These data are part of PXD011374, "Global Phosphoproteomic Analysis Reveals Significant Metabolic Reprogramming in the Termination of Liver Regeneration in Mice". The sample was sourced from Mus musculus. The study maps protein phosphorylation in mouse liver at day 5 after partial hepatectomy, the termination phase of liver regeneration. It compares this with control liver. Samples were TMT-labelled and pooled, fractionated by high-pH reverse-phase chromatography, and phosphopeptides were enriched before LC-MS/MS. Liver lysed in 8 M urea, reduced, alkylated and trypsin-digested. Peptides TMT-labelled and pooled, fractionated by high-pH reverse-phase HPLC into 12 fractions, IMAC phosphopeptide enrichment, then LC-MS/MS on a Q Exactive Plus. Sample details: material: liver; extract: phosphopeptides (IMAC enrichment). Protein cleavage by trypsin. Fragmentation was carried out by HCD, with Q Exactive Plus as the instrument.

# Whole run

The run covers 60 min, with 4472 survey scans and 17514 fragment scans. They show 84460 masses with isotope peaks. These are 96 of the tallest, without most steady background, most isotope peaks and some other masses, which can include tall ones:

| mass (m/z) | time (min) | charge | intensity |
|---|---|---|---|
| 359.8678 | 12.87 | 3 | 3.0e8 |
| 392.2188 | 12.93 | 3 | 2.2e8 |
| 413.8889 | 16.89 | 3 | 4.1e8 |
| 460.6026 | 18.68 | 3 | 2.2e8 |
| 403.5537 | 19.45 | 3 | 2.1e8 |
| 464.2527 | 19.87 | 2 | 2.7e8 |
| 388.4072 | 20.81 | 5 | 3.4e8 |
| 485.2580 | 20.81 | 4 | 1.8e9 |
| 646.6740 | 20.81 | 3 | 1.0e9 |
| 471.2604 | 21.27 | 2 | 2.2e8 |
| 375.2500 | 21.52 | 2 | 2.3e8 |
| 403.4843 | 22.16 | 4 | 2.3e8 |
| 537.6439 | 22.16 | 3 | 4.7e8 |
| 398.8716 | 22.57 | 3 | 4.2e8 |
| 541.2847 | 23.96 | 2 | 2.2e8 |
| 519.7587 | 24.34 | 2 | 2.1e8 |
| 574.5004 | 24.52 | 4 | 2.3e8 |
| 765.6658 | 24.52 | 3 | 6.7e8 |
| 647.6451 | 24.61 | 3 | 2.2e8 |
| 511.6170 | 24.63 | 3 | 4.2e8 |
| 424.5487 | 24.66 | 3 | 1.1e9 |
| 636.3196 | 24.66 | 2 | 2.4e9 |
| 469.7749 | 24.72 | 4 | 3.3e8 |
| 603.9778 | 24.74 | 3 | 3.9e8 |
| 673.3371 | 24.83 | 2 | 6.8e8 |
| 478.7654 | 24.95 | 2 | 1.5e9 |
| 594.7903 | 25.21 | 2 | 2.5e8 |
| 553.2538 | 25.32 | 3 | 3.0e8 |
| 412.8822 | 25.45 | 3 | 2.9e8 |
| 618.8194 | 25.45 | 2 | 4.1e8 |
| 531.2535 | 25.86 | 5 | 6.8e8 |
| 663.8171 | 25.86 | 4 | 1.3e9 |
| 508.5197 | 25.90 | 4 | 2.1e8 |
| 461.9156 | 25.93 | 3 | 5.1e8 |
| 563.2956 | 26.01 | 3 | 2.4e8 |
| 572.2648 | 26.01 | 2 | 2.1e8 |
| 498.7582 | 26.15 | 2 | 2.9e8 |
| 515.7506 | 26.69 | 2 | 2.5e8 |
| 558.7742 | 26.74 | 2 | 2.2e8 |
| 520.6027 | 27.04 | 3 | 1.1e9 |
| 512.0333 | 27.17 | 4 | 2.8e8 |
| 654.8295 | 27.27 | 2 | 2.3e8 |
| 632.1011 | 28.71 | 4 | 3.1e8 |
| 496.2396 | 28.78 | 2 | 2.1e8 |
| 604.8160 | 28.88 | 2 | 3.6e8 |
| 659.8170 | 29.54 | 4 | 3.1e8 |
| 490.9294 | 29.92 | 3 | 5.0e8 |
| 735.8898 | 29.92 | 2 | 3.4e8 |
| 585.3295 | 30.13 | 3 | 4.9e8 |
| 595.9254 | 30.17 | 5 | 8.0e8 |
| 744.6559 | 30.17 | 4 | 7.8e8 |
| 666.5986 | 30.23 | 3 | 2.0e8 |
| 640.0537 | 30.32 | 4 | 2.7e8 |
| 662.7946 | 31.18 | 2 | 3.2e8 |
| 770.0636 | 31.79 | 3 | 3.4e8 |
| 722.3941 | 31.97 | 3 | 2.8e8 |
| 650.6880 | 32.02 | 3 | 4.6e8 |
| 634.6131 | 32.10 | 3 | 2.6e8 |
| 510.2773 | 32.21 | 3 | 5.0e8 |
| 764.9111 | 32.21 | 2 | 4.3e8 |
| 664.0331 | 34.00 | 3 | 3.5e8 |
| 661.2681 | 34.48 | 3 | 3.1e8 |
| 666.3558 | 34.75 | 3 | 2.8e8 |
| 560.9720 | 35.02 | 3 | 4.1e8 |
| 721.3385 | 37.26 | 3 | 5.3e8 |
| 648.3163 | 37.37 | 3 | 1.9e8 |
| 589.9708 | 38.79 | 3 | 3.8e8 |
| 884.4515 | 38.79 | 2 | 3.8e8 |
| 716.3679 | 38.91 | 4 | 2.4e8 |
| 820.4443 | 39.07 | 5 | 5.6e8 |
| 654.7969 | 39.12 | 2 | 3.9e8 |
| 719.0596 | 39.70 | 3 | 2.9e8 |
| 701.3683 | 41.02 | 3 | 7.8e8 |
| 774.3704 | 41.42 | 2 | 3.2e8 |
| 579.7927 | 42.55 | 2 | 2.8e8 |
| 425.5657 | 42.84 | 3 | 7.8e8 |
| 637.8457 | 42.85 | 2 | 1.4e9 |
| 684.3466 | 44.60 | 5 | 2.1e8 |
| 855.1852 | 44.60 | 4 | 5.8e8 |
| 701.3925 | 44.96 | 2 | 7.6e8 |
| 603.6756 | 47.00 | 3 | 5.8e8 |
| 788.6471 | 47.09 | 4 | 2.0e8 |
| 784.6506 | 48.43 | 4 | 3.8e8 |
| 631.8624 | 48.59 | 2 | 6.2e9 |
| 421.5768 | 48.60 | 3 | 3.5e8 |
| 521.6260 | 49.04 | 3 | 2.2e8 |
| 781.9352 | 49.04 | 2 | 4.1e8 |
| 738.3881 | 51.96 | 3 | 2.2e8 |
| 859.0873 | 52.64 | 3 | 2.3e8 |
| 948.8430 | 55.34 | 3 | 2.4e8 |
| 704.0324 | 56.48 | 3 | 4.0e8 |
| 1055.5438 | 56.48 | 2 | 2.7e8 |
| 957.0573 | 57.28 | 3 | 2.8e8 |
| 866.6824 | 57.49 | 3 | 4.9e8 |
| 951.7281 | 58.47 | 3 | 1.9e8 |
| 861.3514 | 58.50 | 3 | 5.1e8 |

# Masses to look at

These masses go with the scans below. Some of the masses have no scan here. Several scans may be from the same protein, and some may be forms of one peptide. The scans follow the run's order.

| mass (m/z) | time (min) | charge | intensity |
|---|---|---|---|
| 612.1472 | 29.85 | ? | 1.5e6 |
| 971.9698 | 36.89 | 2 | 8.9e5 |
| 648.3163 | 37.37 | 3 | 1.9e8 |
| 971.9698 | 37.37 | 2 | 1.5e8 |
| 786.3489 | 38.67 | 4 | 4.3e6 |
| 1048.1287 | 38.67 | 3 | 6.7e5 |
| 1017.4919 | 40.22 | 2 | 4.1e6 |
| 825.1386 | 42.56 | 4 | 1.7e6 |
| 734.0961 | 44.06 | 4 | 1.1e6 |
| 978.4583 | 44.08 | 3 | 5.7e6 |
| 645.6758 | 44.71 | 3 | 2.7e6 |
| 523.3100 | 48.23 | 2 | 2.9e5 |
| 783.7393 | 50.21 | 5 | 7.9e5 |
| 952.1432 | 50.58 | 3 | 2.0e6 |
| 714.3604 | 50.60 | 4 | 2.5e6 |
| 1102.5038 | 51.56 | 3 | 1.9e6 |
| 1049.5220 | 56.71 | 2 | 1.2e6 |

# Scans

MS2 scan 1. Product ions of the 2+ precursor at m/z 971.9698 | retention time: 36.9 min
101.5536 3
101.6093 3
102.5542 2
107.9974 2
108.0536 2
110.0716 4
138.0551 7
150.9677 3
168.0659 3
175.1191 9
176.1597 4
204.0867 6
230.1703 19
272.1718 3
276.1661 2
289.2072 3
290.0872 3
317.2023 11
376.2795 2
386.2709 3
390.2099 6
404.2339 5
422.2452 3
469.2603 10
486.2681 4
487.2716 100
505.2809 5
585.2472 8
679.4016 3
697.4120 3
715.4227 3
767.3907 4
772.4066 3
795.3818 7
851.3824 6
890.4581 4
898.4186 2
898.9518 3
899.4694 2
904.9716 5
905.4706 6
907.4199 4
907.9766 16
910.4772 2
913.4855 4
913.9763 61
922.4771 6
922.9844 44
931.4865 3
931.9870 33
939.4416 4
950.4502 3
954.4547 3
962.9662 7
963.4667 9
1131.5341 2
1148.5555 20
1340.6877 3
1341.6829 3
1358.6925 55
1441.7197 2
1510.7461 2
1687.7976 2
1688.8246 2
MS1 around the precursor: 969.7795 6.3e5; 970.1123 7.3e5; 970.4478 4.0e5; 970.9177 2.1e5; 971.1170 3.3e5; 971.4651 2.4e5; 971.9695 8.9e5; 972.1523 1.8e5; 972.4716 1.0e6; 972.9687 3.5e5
Leading candidate: [+229.1629]-SST[+79.9663]PLPTVSSSAENTR (confident, 99%)
Protein: Lamina-associated polypeptide 2, isoforms beta/delta/epsilon/gamma (Tmpo, Q61029)
Marked peaks: 175.1191 y1; 276.1661 y2; 390.2099 y3; 851.3824 y8; 950.4502 y9; 1148.5555 y11; 1358.6925 y13; 317.2023 b1; 404.2339 b2; 585.2472 b3; 795.3818 b5; 1131.5341 y11-NH3; 1340.6877 y13-H2O; 1441.7197 y14-H3PO4; 487.2716 b3-H3PO4; 697.4120 b5-H3PO4; 289.2072 a1; 767.3907 a5; 922.9844 precursor-H3PO4^2; 962.9662 precursor-H2O^2; 963.4667 precursor-NH3^2; 230.1703 whole tag; 1341.6829 y13-H2O M+1

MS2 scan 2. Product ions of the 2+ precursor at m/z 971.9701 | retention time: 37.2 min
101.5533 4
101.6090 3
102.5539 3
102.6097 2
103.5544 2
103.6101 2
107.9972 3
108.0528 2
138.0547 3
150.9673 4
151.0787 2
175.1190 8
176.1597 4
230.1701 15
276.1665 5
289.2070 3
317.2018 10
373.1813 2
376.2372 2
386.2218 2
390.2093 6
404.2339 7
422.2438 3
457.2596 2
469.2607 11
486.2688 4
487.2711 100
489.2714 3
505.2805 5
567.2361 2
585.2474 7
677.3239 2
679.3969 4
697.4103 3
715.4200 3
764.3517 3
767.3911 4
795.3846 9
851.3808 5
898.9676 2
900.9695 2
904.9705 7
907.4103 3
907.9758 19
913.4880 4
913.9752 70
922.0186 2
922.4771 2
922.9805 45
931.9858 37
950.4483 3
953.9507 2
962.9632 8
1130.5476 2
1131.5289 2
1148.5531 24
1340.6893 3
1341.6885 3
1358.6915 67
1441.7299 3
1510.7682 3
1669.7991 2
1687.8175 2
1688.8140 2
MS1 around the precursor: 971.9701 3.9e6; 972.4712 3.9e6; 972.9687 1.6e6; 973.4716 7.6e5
Same precursor as scan 1 and at about the same time. Recurring here: that scan's b5, y1, y2, y3, y8, y9, y11 and y13.
Leading candidate: [+229.1629]-SST[+79.9663]PLPTVSSSAENTR (confident, 99%)
Protein: Lamina-associated polypeptide 2, isoforms beta/delta/epsilon/gamma (Tmpo, Q61029)
Marked peaks: 175.1190 y1; 276.1665 y2; 390.2093 y3; 677.3239 y6; 764.3517 y7; 851.3808 y8; 950.4483 y9; 1148.5531 y11; 1358.6915 y13; 317.2018 b1; 404.2339 b2; 585.2474 b3; 795.3846 b5; 373.1813 y3-NH3; 1130.5476 y11-H2O; 1131.5289 y11-NH3; 1340.6893 y13-H2O; 1441.7299 y14-H3PO4; 386.2218 b2-H2O; 487.2711 b3-H3PO4; 567.2361 b3-H2O; 697.4103 b5-H3PO4; 289.2070 a1; 376.2372 a2; 767.3911 a5; 922.9805 precursor-H3PO4^2; 962.9632 precursor-H2O^2; 230.1701 whole tag; 1341.6885 y13-H2O M+1

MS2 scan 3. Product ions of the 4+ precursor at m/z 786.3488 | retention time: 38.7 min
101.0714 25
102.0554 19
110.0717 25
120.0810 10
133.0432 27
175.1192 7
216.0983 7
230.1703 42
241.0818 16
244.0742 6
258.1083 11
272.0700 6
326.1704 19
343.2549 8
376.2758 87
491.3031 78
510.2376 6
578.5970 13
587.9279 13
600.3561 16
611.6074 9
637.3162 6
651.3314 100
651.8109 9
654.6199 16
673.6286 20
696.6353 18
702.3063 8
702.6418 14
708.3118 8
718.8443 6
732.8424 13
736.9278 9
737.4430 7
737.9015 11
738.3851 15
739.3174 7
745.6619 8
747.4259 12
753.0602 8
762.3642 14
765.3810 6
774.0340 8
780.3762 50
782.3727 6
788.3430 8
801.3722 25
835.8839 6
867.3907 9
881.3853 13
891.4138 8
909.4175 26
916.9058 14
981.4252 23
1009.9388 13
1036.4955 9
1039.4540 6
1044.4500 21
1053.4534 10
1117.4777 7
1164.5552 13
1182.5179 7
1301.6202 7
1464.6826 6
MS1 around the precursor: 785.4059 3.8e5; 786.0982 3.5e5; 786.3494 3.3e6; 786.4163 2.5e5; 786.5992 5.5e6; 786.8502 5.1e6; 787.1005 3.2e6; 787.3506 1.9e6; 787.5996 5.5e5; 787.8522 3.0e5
Leading candidate: [+229.1629]-IQEFC[+57.0215]EQHYHC[+57.0215]AEGSQEEC[+57.0215]DK[+229.1629] (confident, 99%)
Protein: Tyrosine aminotransferase (Tat, Q8QZR1)
Marked peaks: 376.2758 y1; 491.3031 y2; 651.3314 y3; 326.1704 y3^2; 780.3762 y4; 909.4175 y5; 343.2549 b1; 600.3561 b3; 747.4259 b4; 1036.4955 b6; 1164.5552 b7; 1301.6202 b8; 1464.6826 b9; 732.8424 b9^2; 801.3722 b10^2; 881.3853 b11^2; 587.9279 b11^3; 916.9058 b12^2; 611.6074 b12^3; 981.4252 b13^2; 654.6199 b13^3; 1009.9388 b14^2; 673.6286 b14^3; 1053.4534 b15^2; 702.6418 b15^3; 1117.4777 b16^2; 788.3430 b17^3; 762.3642 y4-H2O; 891.4138 y5-H2O; 510.2376 y6-H2O^2; 1044.4500 b15-H2O^2; 216.0983 int SQ; 258.1083 int QE; 101.0714 imm. Q; 102.0554 imm. E; 110.0717 imm. H; 120.0810 imm. F; 133.0432 imm. C(cam); 230.1703 whole tag

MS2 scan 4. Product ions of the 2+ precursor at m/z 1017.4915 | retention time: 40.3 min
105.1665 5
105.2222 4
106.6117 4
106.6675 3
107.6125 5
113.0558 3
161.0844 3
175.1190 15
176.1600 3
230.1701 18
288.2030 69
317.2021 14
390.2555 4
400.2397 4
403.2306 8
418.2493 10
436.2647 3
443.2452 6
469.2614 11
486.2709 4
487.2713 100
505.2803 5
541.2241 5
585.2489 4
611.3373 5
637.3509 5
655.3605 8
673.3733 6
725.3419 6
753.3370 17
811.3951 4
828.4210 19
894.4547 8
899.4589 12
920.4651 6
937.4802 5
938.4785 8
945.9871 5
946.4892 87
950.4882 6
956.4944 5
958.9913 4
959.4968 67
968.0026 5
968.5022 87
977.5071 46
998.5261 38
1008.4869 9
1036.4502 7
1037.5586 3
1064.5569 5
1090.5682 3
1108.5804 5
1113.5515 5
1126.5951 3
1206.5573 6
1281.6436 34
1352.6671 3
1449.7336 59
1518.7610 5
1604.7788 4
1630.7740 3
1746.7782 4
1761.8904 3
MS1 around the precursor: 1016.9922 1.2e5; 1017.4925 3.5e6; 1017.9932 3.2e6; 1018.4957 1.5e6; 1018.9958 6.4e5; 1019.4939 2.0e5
Leading candidate: [+229.1629]-STS[+79.9663]PAPADVAPAQEDLR (confident, 99%)
Protein: Ras GTPase-activating protein-binding protein 1 (G3bp1, P97855)
Marked peaks: 175.1190 y1; 288.2030 y2; 403.2306 y3; 828.4210 y7; 899.4589 y8; 998.5261 y9; 1113.5515 y10; 1281.6436 y12; 1449.7336 y14; 317.2021 b1; 418.2493 b2; 585.2489 b3; 753.3370 b5; 1036.4502 b8; 1206.5573 b10; 1746.7782 b15; 811.3951 y7-NH3; 1518.7610 y15-H3PO4; 400.2397 b2-H2O; 487.2713 b3-H3PO4; 655.3605 b5-H3PO4; 938.4785 b8-H3PO4; 1108.5804 b10-H3PO4; 1761.8904 b16-H3PO4; 390.2555 a2; 725.3419 a5; 968.5022 precursor-H3PO4^2; 1008.4869 precursor-H2O^2; 541.2241 int PAQED; 230.1701 whole tag

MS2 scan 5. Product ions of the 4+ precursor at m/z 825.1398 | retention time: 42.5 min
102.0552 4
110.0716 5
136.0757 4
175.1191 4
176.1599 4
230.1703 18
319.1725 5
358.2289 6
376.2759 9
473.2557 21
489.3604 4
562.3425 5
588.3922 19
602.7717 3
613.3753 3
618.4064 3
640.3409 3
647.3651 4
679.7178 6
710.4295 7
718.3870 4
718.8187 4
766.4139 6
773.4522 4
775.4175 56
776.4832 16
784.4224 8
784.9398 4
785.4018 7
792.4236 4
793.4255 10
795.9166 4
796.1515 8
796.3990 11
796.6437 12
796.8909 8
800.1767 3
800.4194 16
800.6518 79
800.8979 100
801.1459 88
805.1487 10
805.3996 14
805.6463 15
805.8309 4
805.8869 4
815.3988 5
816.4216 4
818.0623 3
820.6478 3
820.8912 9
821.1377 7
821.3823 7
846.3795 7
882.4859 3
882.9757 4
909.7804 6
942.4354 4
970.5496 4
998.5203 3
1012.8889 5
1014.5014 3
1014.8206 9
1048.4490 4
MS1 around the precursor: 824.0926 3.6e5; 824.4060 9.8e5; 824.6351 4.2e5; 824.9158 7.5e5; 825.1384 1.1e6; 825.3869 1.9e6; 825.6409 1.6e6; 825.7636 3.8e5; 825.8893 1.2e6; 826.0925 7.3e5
Leading candidate: [+229.1629]-QN[+0.9840]GS[+79.9663]NDSDRYSDNDEDSK[+229.1629]IELK[+229.1629] (likely, 75%)
Protein: Lamina-associated polypeptide 2, isoforms beta/delta/epsilon/gamma (Tmpo, Q61029), if the peptide is right
Marked peaks: 376.2759 y1; 489.3604 y2; 618.4064 y3; 588.3922 y6^2; 710.4295 y8^2; 942.4354 y20^3; 358.2289 b1; 473.2557 b2; 998.5203 y13-H2O^2; 718.8187 b11-H3PO4^2; 800.6518 precursor-H3PO4^4; 820.8912 precursor-NH3^4; 102.0552 imm. E; 136.0757 imm. Y; 230.1703 whole tag; 800.8979 precursor-H3PO4^4 M+1; 801.1459 precursor-H3PO4^4 M+2; 821.1377 precursor-NH3^4 M+1; 821.3823 precursor-NH3^4 M+2

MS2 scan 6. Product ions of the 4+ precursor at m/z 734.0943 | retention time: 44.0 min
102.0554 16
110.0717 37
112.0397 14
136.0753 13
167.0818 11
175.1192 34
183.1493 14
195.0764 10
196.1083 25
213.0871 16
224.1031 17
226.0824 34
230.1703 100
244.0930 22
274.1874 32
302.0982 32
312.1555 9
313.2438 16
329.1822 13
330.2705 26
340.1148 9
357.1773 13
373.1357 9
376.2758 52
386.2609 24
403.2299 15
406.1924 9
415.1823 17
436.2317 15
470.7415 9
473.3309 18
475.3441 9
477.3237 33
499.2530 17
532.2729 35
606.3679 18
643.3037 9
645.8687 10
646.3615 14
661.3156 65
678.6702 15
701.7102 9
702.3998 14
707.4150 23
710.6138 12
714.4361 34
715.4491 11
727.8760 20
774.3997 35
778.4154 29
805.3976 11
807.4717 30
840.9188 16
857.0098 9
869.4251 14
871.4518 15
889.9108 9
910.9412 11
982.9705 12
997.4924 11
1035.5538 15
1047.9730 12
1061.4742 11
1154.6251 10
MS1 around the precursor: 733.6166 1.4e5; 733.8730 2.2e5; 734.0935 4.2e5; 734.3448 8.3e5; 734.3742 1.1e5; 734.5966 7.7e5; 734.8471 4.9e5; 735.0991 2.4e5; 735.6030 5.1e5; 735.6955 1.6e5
Leading candidate: [+42.0106]-SNLK[+229.1629]PDVEHC[+57.0215]TGAGTGS[+79.9663]PLEEEVR (confident, 99%)
Protein: RNA-binding protein with multiple splicing 2 (Rbpms2, Q8VC52)
Marked peaks: 175.1192 y1; 274.1874 y2; 403.2299 y3; 532.2729 y4; 661.3156 y5; 774.3997 y6; 871.4518 y7; 436.2317 y7^2; 244.0930 b2; 357.1773 b3; 714.4361 b4; 1154.6251 b8; 805.3976 b12^2; 840.9188 b13^2; 869.4251 b14^2; 643.3037 y5-H2O; 470.7415 y8-H3PO4^2; 997.4924 y9-H3PO4; 499.2530 y9-H3PO4^2; 1061.4742 y20-H3PO4^2; 226.0824 b2-H2O; 910.9412 b15-H2O^2; 982.9705 b17-H3PO4^2; 102.0554 a1; 329.1822 a3; 213.0871 int PD; 312.1555 int PDV; 110.0717 imm. H; 230.1703 whole tag

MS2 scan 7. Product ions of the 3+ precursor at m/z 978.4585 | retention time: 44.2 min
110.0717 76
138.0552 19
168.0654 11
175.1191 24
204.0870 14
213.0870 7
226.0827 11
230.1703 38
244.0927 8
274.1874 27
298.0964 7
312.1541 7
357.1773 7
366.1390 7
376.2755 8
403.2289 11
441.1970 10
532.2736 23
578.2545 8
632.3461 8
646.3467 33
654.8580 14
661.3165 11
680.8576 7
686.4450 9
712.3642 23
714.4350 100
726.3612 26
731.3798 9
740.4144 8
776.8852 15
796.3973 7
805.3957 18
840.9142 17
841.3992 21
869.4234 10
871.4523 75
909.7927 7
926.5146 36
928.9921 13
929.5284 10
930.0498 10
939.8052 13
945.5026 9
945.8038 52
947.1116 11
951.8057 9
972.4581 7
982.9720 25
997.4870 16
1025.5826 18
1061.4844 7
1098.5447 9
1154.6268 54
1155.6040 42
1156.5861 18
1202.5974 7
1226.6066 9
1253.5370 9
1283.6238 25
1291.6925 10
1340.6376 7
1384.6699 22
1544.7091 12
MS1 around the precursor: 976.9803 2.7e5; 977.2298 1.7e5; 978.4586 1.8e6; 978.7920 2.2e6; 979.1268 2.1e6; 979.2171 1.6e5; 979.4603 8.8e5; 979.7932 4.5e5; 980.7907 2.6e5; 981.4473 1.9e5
The same neutral mass as scan 6, at another charge and at about the same time. Recurring here: scan 6's b13^2, b14^2, y1, y2, y3, y4, y5 and y7.
Leading candidate: [+42.0106]-SNLK[+229.1629]PDVEHC[+57.0215]TGAGTGS[+79.9663]PLEEEVR (confident, 99%)
Protein: RNA-binding protein with multiple splicing 2 (Rbpms2, Q8VC52)
Marked peaks: 175.1191 y1; 274.1874 y2; 403.2289 y3; 532.2736 y4; 661.3165 y5; 871.4523 y7; 1253.5370 y11; 244.0927 b2; 357.1773 b3; 714.4350 b4; 926.5146 b6; 1025.5826 b7; 1154.6268 b8; 1291.6925 b9; 646.3467 b9^2; 726.3612 b10^2; 776.8852 b11^2; 805.3957 b12^2; 840.9142 b13^2; 869.4234 b14^2; 997.4870 y9-H3PO4; 1098.5447 y10-H3PO4; 1226.6066 y12-H3PO4; 1283.6238 y13-H3PO4; 1384.6699 y14-H3PO4; 1544.7091 y15-H3PO4; 1061.4844 y20-H3PO4^2; 226.0827 b2-H2O; 796.3973 b12-H2O^2; 982.9720 b17-H3PO4^2; 686.4450 a4; 945.8038 precursor-H3PO4^3; 972.4581 precursor-H2O^3; 213.0870 int PD; 298.0964 int HC[+57.0215]; 312.1541 int PDV; 441.1970 int PDVE; 578.2545 int PDVEH; 110.0717 imm. H; 230.1703 whole tag

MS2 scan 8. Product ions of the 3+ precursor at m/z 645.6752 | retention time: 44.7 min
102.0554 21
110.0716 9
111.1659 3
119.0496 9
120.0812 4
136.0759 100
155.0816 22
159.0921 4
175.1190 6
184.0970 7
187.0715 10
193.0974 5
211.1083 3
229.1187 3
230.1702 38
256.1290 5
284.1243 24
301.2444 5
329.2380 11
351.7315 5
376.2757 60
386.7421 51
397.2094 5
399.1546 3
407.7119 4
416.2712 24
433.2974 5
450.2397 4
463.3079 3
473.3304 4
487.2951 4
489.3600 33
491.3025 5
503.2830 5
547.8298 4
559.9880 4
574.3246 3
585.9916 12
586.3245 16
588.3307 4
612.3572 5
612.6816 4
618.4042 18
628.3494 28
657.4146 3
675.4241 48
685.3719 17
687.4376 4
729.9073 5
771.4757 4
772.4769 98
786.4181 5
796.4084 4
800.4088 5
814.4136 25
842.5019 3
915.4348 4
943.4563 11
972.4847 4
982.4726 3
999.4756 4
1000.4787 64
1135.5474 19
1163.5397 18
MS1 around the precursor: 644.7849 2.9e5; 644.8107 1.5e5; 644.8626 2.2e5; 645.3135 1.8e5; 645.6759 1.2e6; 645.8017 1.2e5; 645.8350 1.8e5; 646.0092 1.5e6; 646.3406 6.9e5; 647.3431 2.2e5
Leading candidate: [+229.1629]-VSPDGEEGYPGELK[+229.1629] (confident, 99%)
Protein: Galactose mutarotase (Galm, Q8K157)
Marked peaks: 376.2757 y1; 489.3600 y2; 618.4042 y3; 675.4241 y4; 772.4769 y5; 386.7421 y5^2; 329.2380 b1; 416.2712 b2; 628.3494 b4; 685.3719 b5; 814.4136 b6; 943.4563 b7; 1000.4787 b8; 1163.5397 b9; 657.4146 y4-H2O; 796.4084 b6-H2O; 982.4726 b8-H2O; 301.2444 a1; 786.4181 a6; 972.4847 a8; 1135.5474 a9; 155.0816 int PG; 187.0715 int GE; 284.1243 int PGE; 397.2094 int PGEL; 102.0554 imm. E; 136.0759 imm. Y; 230.1702 whole tag

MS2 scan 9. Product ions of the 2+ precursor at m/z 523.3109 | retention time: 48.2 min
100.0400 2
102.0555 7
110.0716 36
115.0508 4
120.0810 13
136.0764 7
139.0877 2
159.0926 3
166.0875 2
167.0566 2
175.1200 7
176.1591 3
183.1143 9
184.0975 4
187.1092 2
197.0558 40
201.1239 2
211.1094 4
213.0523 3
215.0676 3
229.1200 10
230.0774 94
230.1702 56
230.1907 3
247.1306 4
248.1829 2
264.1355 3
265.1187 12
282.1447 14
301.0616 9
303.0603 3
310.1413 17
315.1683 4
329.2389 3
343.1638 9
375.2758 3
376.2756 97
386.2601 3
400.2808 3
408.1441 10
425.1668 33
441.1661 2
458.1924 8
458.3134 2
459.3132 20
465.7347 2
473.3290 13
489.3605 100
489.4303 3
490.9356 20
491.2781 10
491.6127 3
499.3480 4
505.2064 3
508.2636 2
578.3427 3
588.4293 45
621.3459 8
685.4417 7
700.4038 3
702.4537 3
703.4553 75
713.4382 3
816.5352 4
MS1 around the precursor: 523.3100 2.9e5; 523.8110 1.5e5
Leading candidate: not identified

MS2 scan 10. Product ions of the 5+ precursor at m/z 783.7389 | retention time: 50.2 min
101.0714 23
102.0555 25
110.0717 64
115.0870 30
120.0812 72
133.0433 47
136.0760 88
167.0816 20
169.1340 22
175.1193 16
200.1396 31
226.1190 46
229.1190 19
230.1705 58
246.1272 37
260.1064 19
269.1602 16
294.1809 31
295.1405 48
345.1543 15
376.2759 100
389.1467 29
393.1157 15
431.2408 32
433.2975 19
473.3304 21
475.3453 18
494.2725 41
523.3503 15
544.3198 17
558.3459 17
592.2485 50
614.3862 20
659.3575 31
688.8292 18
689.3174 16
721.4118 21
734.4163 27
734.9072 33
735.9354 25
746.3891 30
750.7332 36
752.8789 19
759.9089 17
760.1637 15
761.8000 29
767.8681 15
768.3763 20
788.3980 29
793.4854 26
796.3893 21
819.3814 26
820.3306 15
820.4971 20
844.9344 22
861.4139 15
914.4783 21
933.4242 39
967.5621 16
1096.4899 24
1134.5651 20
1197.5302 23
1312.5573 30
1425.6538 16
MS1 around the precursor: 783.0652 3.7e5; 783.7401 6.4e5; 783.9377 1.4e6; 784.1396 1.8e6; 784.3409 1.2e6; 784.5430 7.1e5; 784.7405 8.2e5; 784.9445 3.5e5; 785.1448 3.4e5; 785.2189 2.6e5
Leading candidate: unknown

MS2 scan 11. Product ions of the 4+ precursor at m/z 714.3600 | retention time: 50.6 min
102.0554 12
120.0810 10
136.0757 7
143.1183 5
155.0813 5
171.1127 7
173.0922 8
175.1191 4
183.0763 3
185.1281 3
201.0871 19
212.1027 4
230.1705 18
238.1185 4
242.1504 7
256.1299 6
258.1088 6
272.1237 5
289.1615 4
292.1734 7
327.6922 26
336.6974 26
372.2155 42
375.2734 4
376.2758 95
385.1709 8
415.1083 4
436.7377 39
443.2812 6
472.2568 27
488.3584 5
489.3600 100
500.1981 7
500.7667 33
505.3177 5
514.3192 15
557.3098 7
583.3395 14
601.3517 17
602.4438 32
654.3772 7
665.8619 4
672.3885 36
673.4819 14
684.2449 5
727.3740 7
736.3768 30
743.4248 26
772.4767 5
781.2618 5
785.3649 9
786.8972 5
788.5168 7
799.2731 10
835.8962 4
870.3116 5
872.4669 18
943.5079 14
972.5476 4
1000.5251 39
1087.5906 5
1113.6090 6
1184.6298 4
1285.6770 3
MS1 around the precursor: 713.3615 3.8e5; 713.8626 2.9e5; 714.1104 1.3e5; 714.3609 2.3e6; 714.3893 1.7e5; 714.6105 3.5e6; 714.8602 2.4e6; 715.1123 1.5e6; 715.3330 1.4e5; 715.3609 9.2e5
Leading candidate: [+229.1629]-AAAASAAEAGIATPGTEDS[+79.9663]DDALLK[+229.1629] (probable, 95%)
Protein: 26S proteasome non-ATPase regulatory subunit 4 (Psmd4, O35226)
Marked peaks: 376.2758 y1; 489.3600 y2; 602.4438 y3; 673.4819 y4; 785.3649 y12^2; 835.8962 y13^2; 443.2812 b3; 514.3192 b4; 601.3517 b5; 672.3885 b6; 743.4248 b7; 872.4669 b8; 943.5079 b9; 1000.5251 b10; 1113.6090 b11; 972.5476 y7-H3PO4; 1087.5906 y8-H3PO4; 736.3768 y12-H3PO4^2; 786.8972 y13-H3PO4^2; 583.3395 b5-H2O; 654.3772 b6-H2O; 143.1183 int GI-CO; 155.0813 int PG; 171.1127 int GI; 173.0922 int AT; 183.0763 int AE-H2O; 185.1281 int IA; 201.0871 int AE; 238.1185 int TPG-H2O; 242.1504 int AGI; 256.1299 int TPG; 258.1088 int EAG; 272.1237 int AAE; 385.1709 int PGTE; 500.1981 int PGTED; 102.0554 imm. E; 230.1705 whole tag

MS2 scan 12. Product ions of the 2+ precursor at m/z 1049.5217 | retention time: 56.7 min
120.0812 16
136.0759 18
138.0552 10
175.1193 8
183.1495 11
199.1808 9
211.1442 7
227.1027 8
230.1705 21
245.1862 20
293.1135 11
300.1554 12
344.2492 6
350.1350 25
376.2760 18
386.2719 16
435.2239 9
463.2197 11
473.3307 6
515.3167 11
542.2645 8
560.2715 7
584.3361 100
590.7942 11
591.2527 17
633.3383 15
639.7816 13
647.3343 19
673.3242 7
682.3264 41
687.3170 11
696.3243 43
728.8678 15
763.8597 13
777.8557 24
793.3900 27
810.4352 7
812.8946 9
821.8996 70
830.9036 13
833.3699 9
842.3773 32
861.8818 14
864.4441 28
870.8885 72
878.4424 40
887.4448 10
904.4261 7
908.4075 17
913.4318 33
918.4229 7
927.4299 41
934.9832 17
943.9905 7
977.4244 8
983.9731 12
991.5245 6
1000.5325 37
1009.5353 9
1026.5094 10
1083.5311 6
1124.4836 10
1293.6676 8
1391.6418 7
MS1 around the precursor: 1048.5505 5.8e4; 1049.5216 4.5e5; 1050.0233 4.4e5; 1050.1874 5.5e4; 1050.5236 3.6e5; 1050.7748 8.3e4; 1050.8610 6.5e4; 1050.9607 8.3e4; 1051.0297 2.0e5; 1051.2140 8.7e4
Leading candidate: [+229.1629]-RES[+79.9663]PESEGPIYEGLIL (confident, 99%)
Protein: Vacuolar protein sorting-associated protein 35 (Vps35, Q9EQH3)
Marked peaks: 245.1862 y2; 386.2719 b1; 515.3167 b2; 908.4075 b5; 1124.4836 b7; 591.2527 b8^2; 639.7816 b9^2; 1391.6418 b10; 696.3243 b10^2; 777.8557 b11^2; 842.3773 b12^2; 870.8885 b13^2; 927.4299 b14^2; 983.9731 b15^2; 584.3361 b3-H3PO4; 810.4352 b5-H3PO4; 977.4244 b6-H2O; 1026.5094 b7-H3PO4; 1083.5311 b8-H3PO4; 542.2645 b8-H3PO4^2; 590.7942 b9-H3PO4^2; 1293.6676 b10-H3PO4; 647.3343 b10-H3PO4^2; 687.3170 b10-H2O^2; 728.8678 b11-H3PO4^2; 793.3900 b12-H3PO4^2; 833.3699 b12-H2O^2; 821.8996 b13-H3PO4^2; 861.8818 b13-H2O^2; 878.4424 b14-H3PO4^2; 918.4229 b14-H2O^2; 934.9832 b15-H3PO4^2; 1000.5325 precursor-H3PO4^2; 183.1495 int PI-CO; 211.1442 int PI; 227.1027 int PE; 293.1135 int YE; 300.1554 int EGL; 350.1350 int YEG; 463.2197 int IYEG; 560.2715 int PIYEG; 136.0759 imm. Y; 230.1705 whole tag

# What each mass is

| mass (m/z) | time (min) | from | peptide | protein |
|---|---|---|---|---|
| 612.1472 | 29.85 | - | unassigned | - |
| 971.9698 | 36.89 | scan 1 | [+229.1629]-SST[+79.9663]PLPTVSSSAENTR | Tmpo |
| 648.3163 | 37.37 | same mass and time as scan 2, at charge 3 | [+229.1629]-SST[+79.9663]PLPTVSSSAENTR | Tmpo |
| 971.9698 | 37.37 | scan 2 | [+229.1629]-SST[+79.9663]PLPTVSSSAENTR | Tmpo |
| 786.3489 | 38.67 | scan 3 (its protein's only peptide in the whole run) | [+229.1629]-IQEFC[+57.0215]EQHYHC[+57.0215]AEGSQEEC[+57.0215]DK[+229.1629] | Tat (rests on one peptide) |
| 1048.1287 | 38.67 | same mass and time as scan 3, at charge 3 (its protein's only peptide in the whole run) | [+229.1629]-IQEFC[+57.0215]EQHYHC[+57.0215]AEGSQEEC[+57.0215]DK[+229.1629] | Tat (rests on one peptide) |
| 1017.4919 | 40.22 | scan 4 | [+229.1629]-STS[+79.9663]PAPADVAPAQEDLR | G3bp1 |
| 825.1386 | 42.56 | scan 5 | [+229.1629]-QN[+0.9840]GS[+79.9663]NDSDRYSDNDEDSK[+229.1629]IELK[+229.1629] (uncertain) | Tmpo, if the peptide is right |
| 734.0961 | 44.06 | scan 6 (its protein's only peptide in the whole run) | [+42.0106]-SNLK[+229.1629]PDVEHC[+57.0215]TGAGTGS[+79.9663]PLEEEVR | Rbpms2 (rests on one peptide) |
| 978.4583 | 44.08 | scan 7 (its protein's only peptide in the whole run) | [+42.0106]-SNLK[+229.1629]PDVEHC[+57.0215]TGAGTGS[+79.9663]PLEEEVR | Rbpms2 (rests on one peptide) |
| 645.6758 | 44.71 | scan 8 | [+229.1629]-VSPDGEEGYPGELK[+229.1629] | Galm |
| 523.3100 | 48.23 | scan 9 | unassigned | - |
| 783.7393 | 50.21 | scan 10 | unassigned | - |
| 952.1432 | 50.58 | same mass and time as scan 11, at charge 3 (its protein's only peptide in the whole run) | [+229.1629]-AAAASAAEAGIATPGTEDS[+79.9663]DDALLK[+229.1629] | Psmd4 (rests on one peptide) |
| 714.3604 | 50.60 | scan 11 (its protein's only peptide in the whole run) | [+229.1629]-AAAASAAEAGIATPGTEDS[+79.9663]DDALLK[+229.1629] | Psmd4 (rests on one peptide) |
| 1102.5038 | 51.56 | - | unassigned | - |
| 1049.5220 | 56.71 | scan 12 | [+229.1629]-RES[+79.9663]PESEGPIYEGLIL | Vps35 |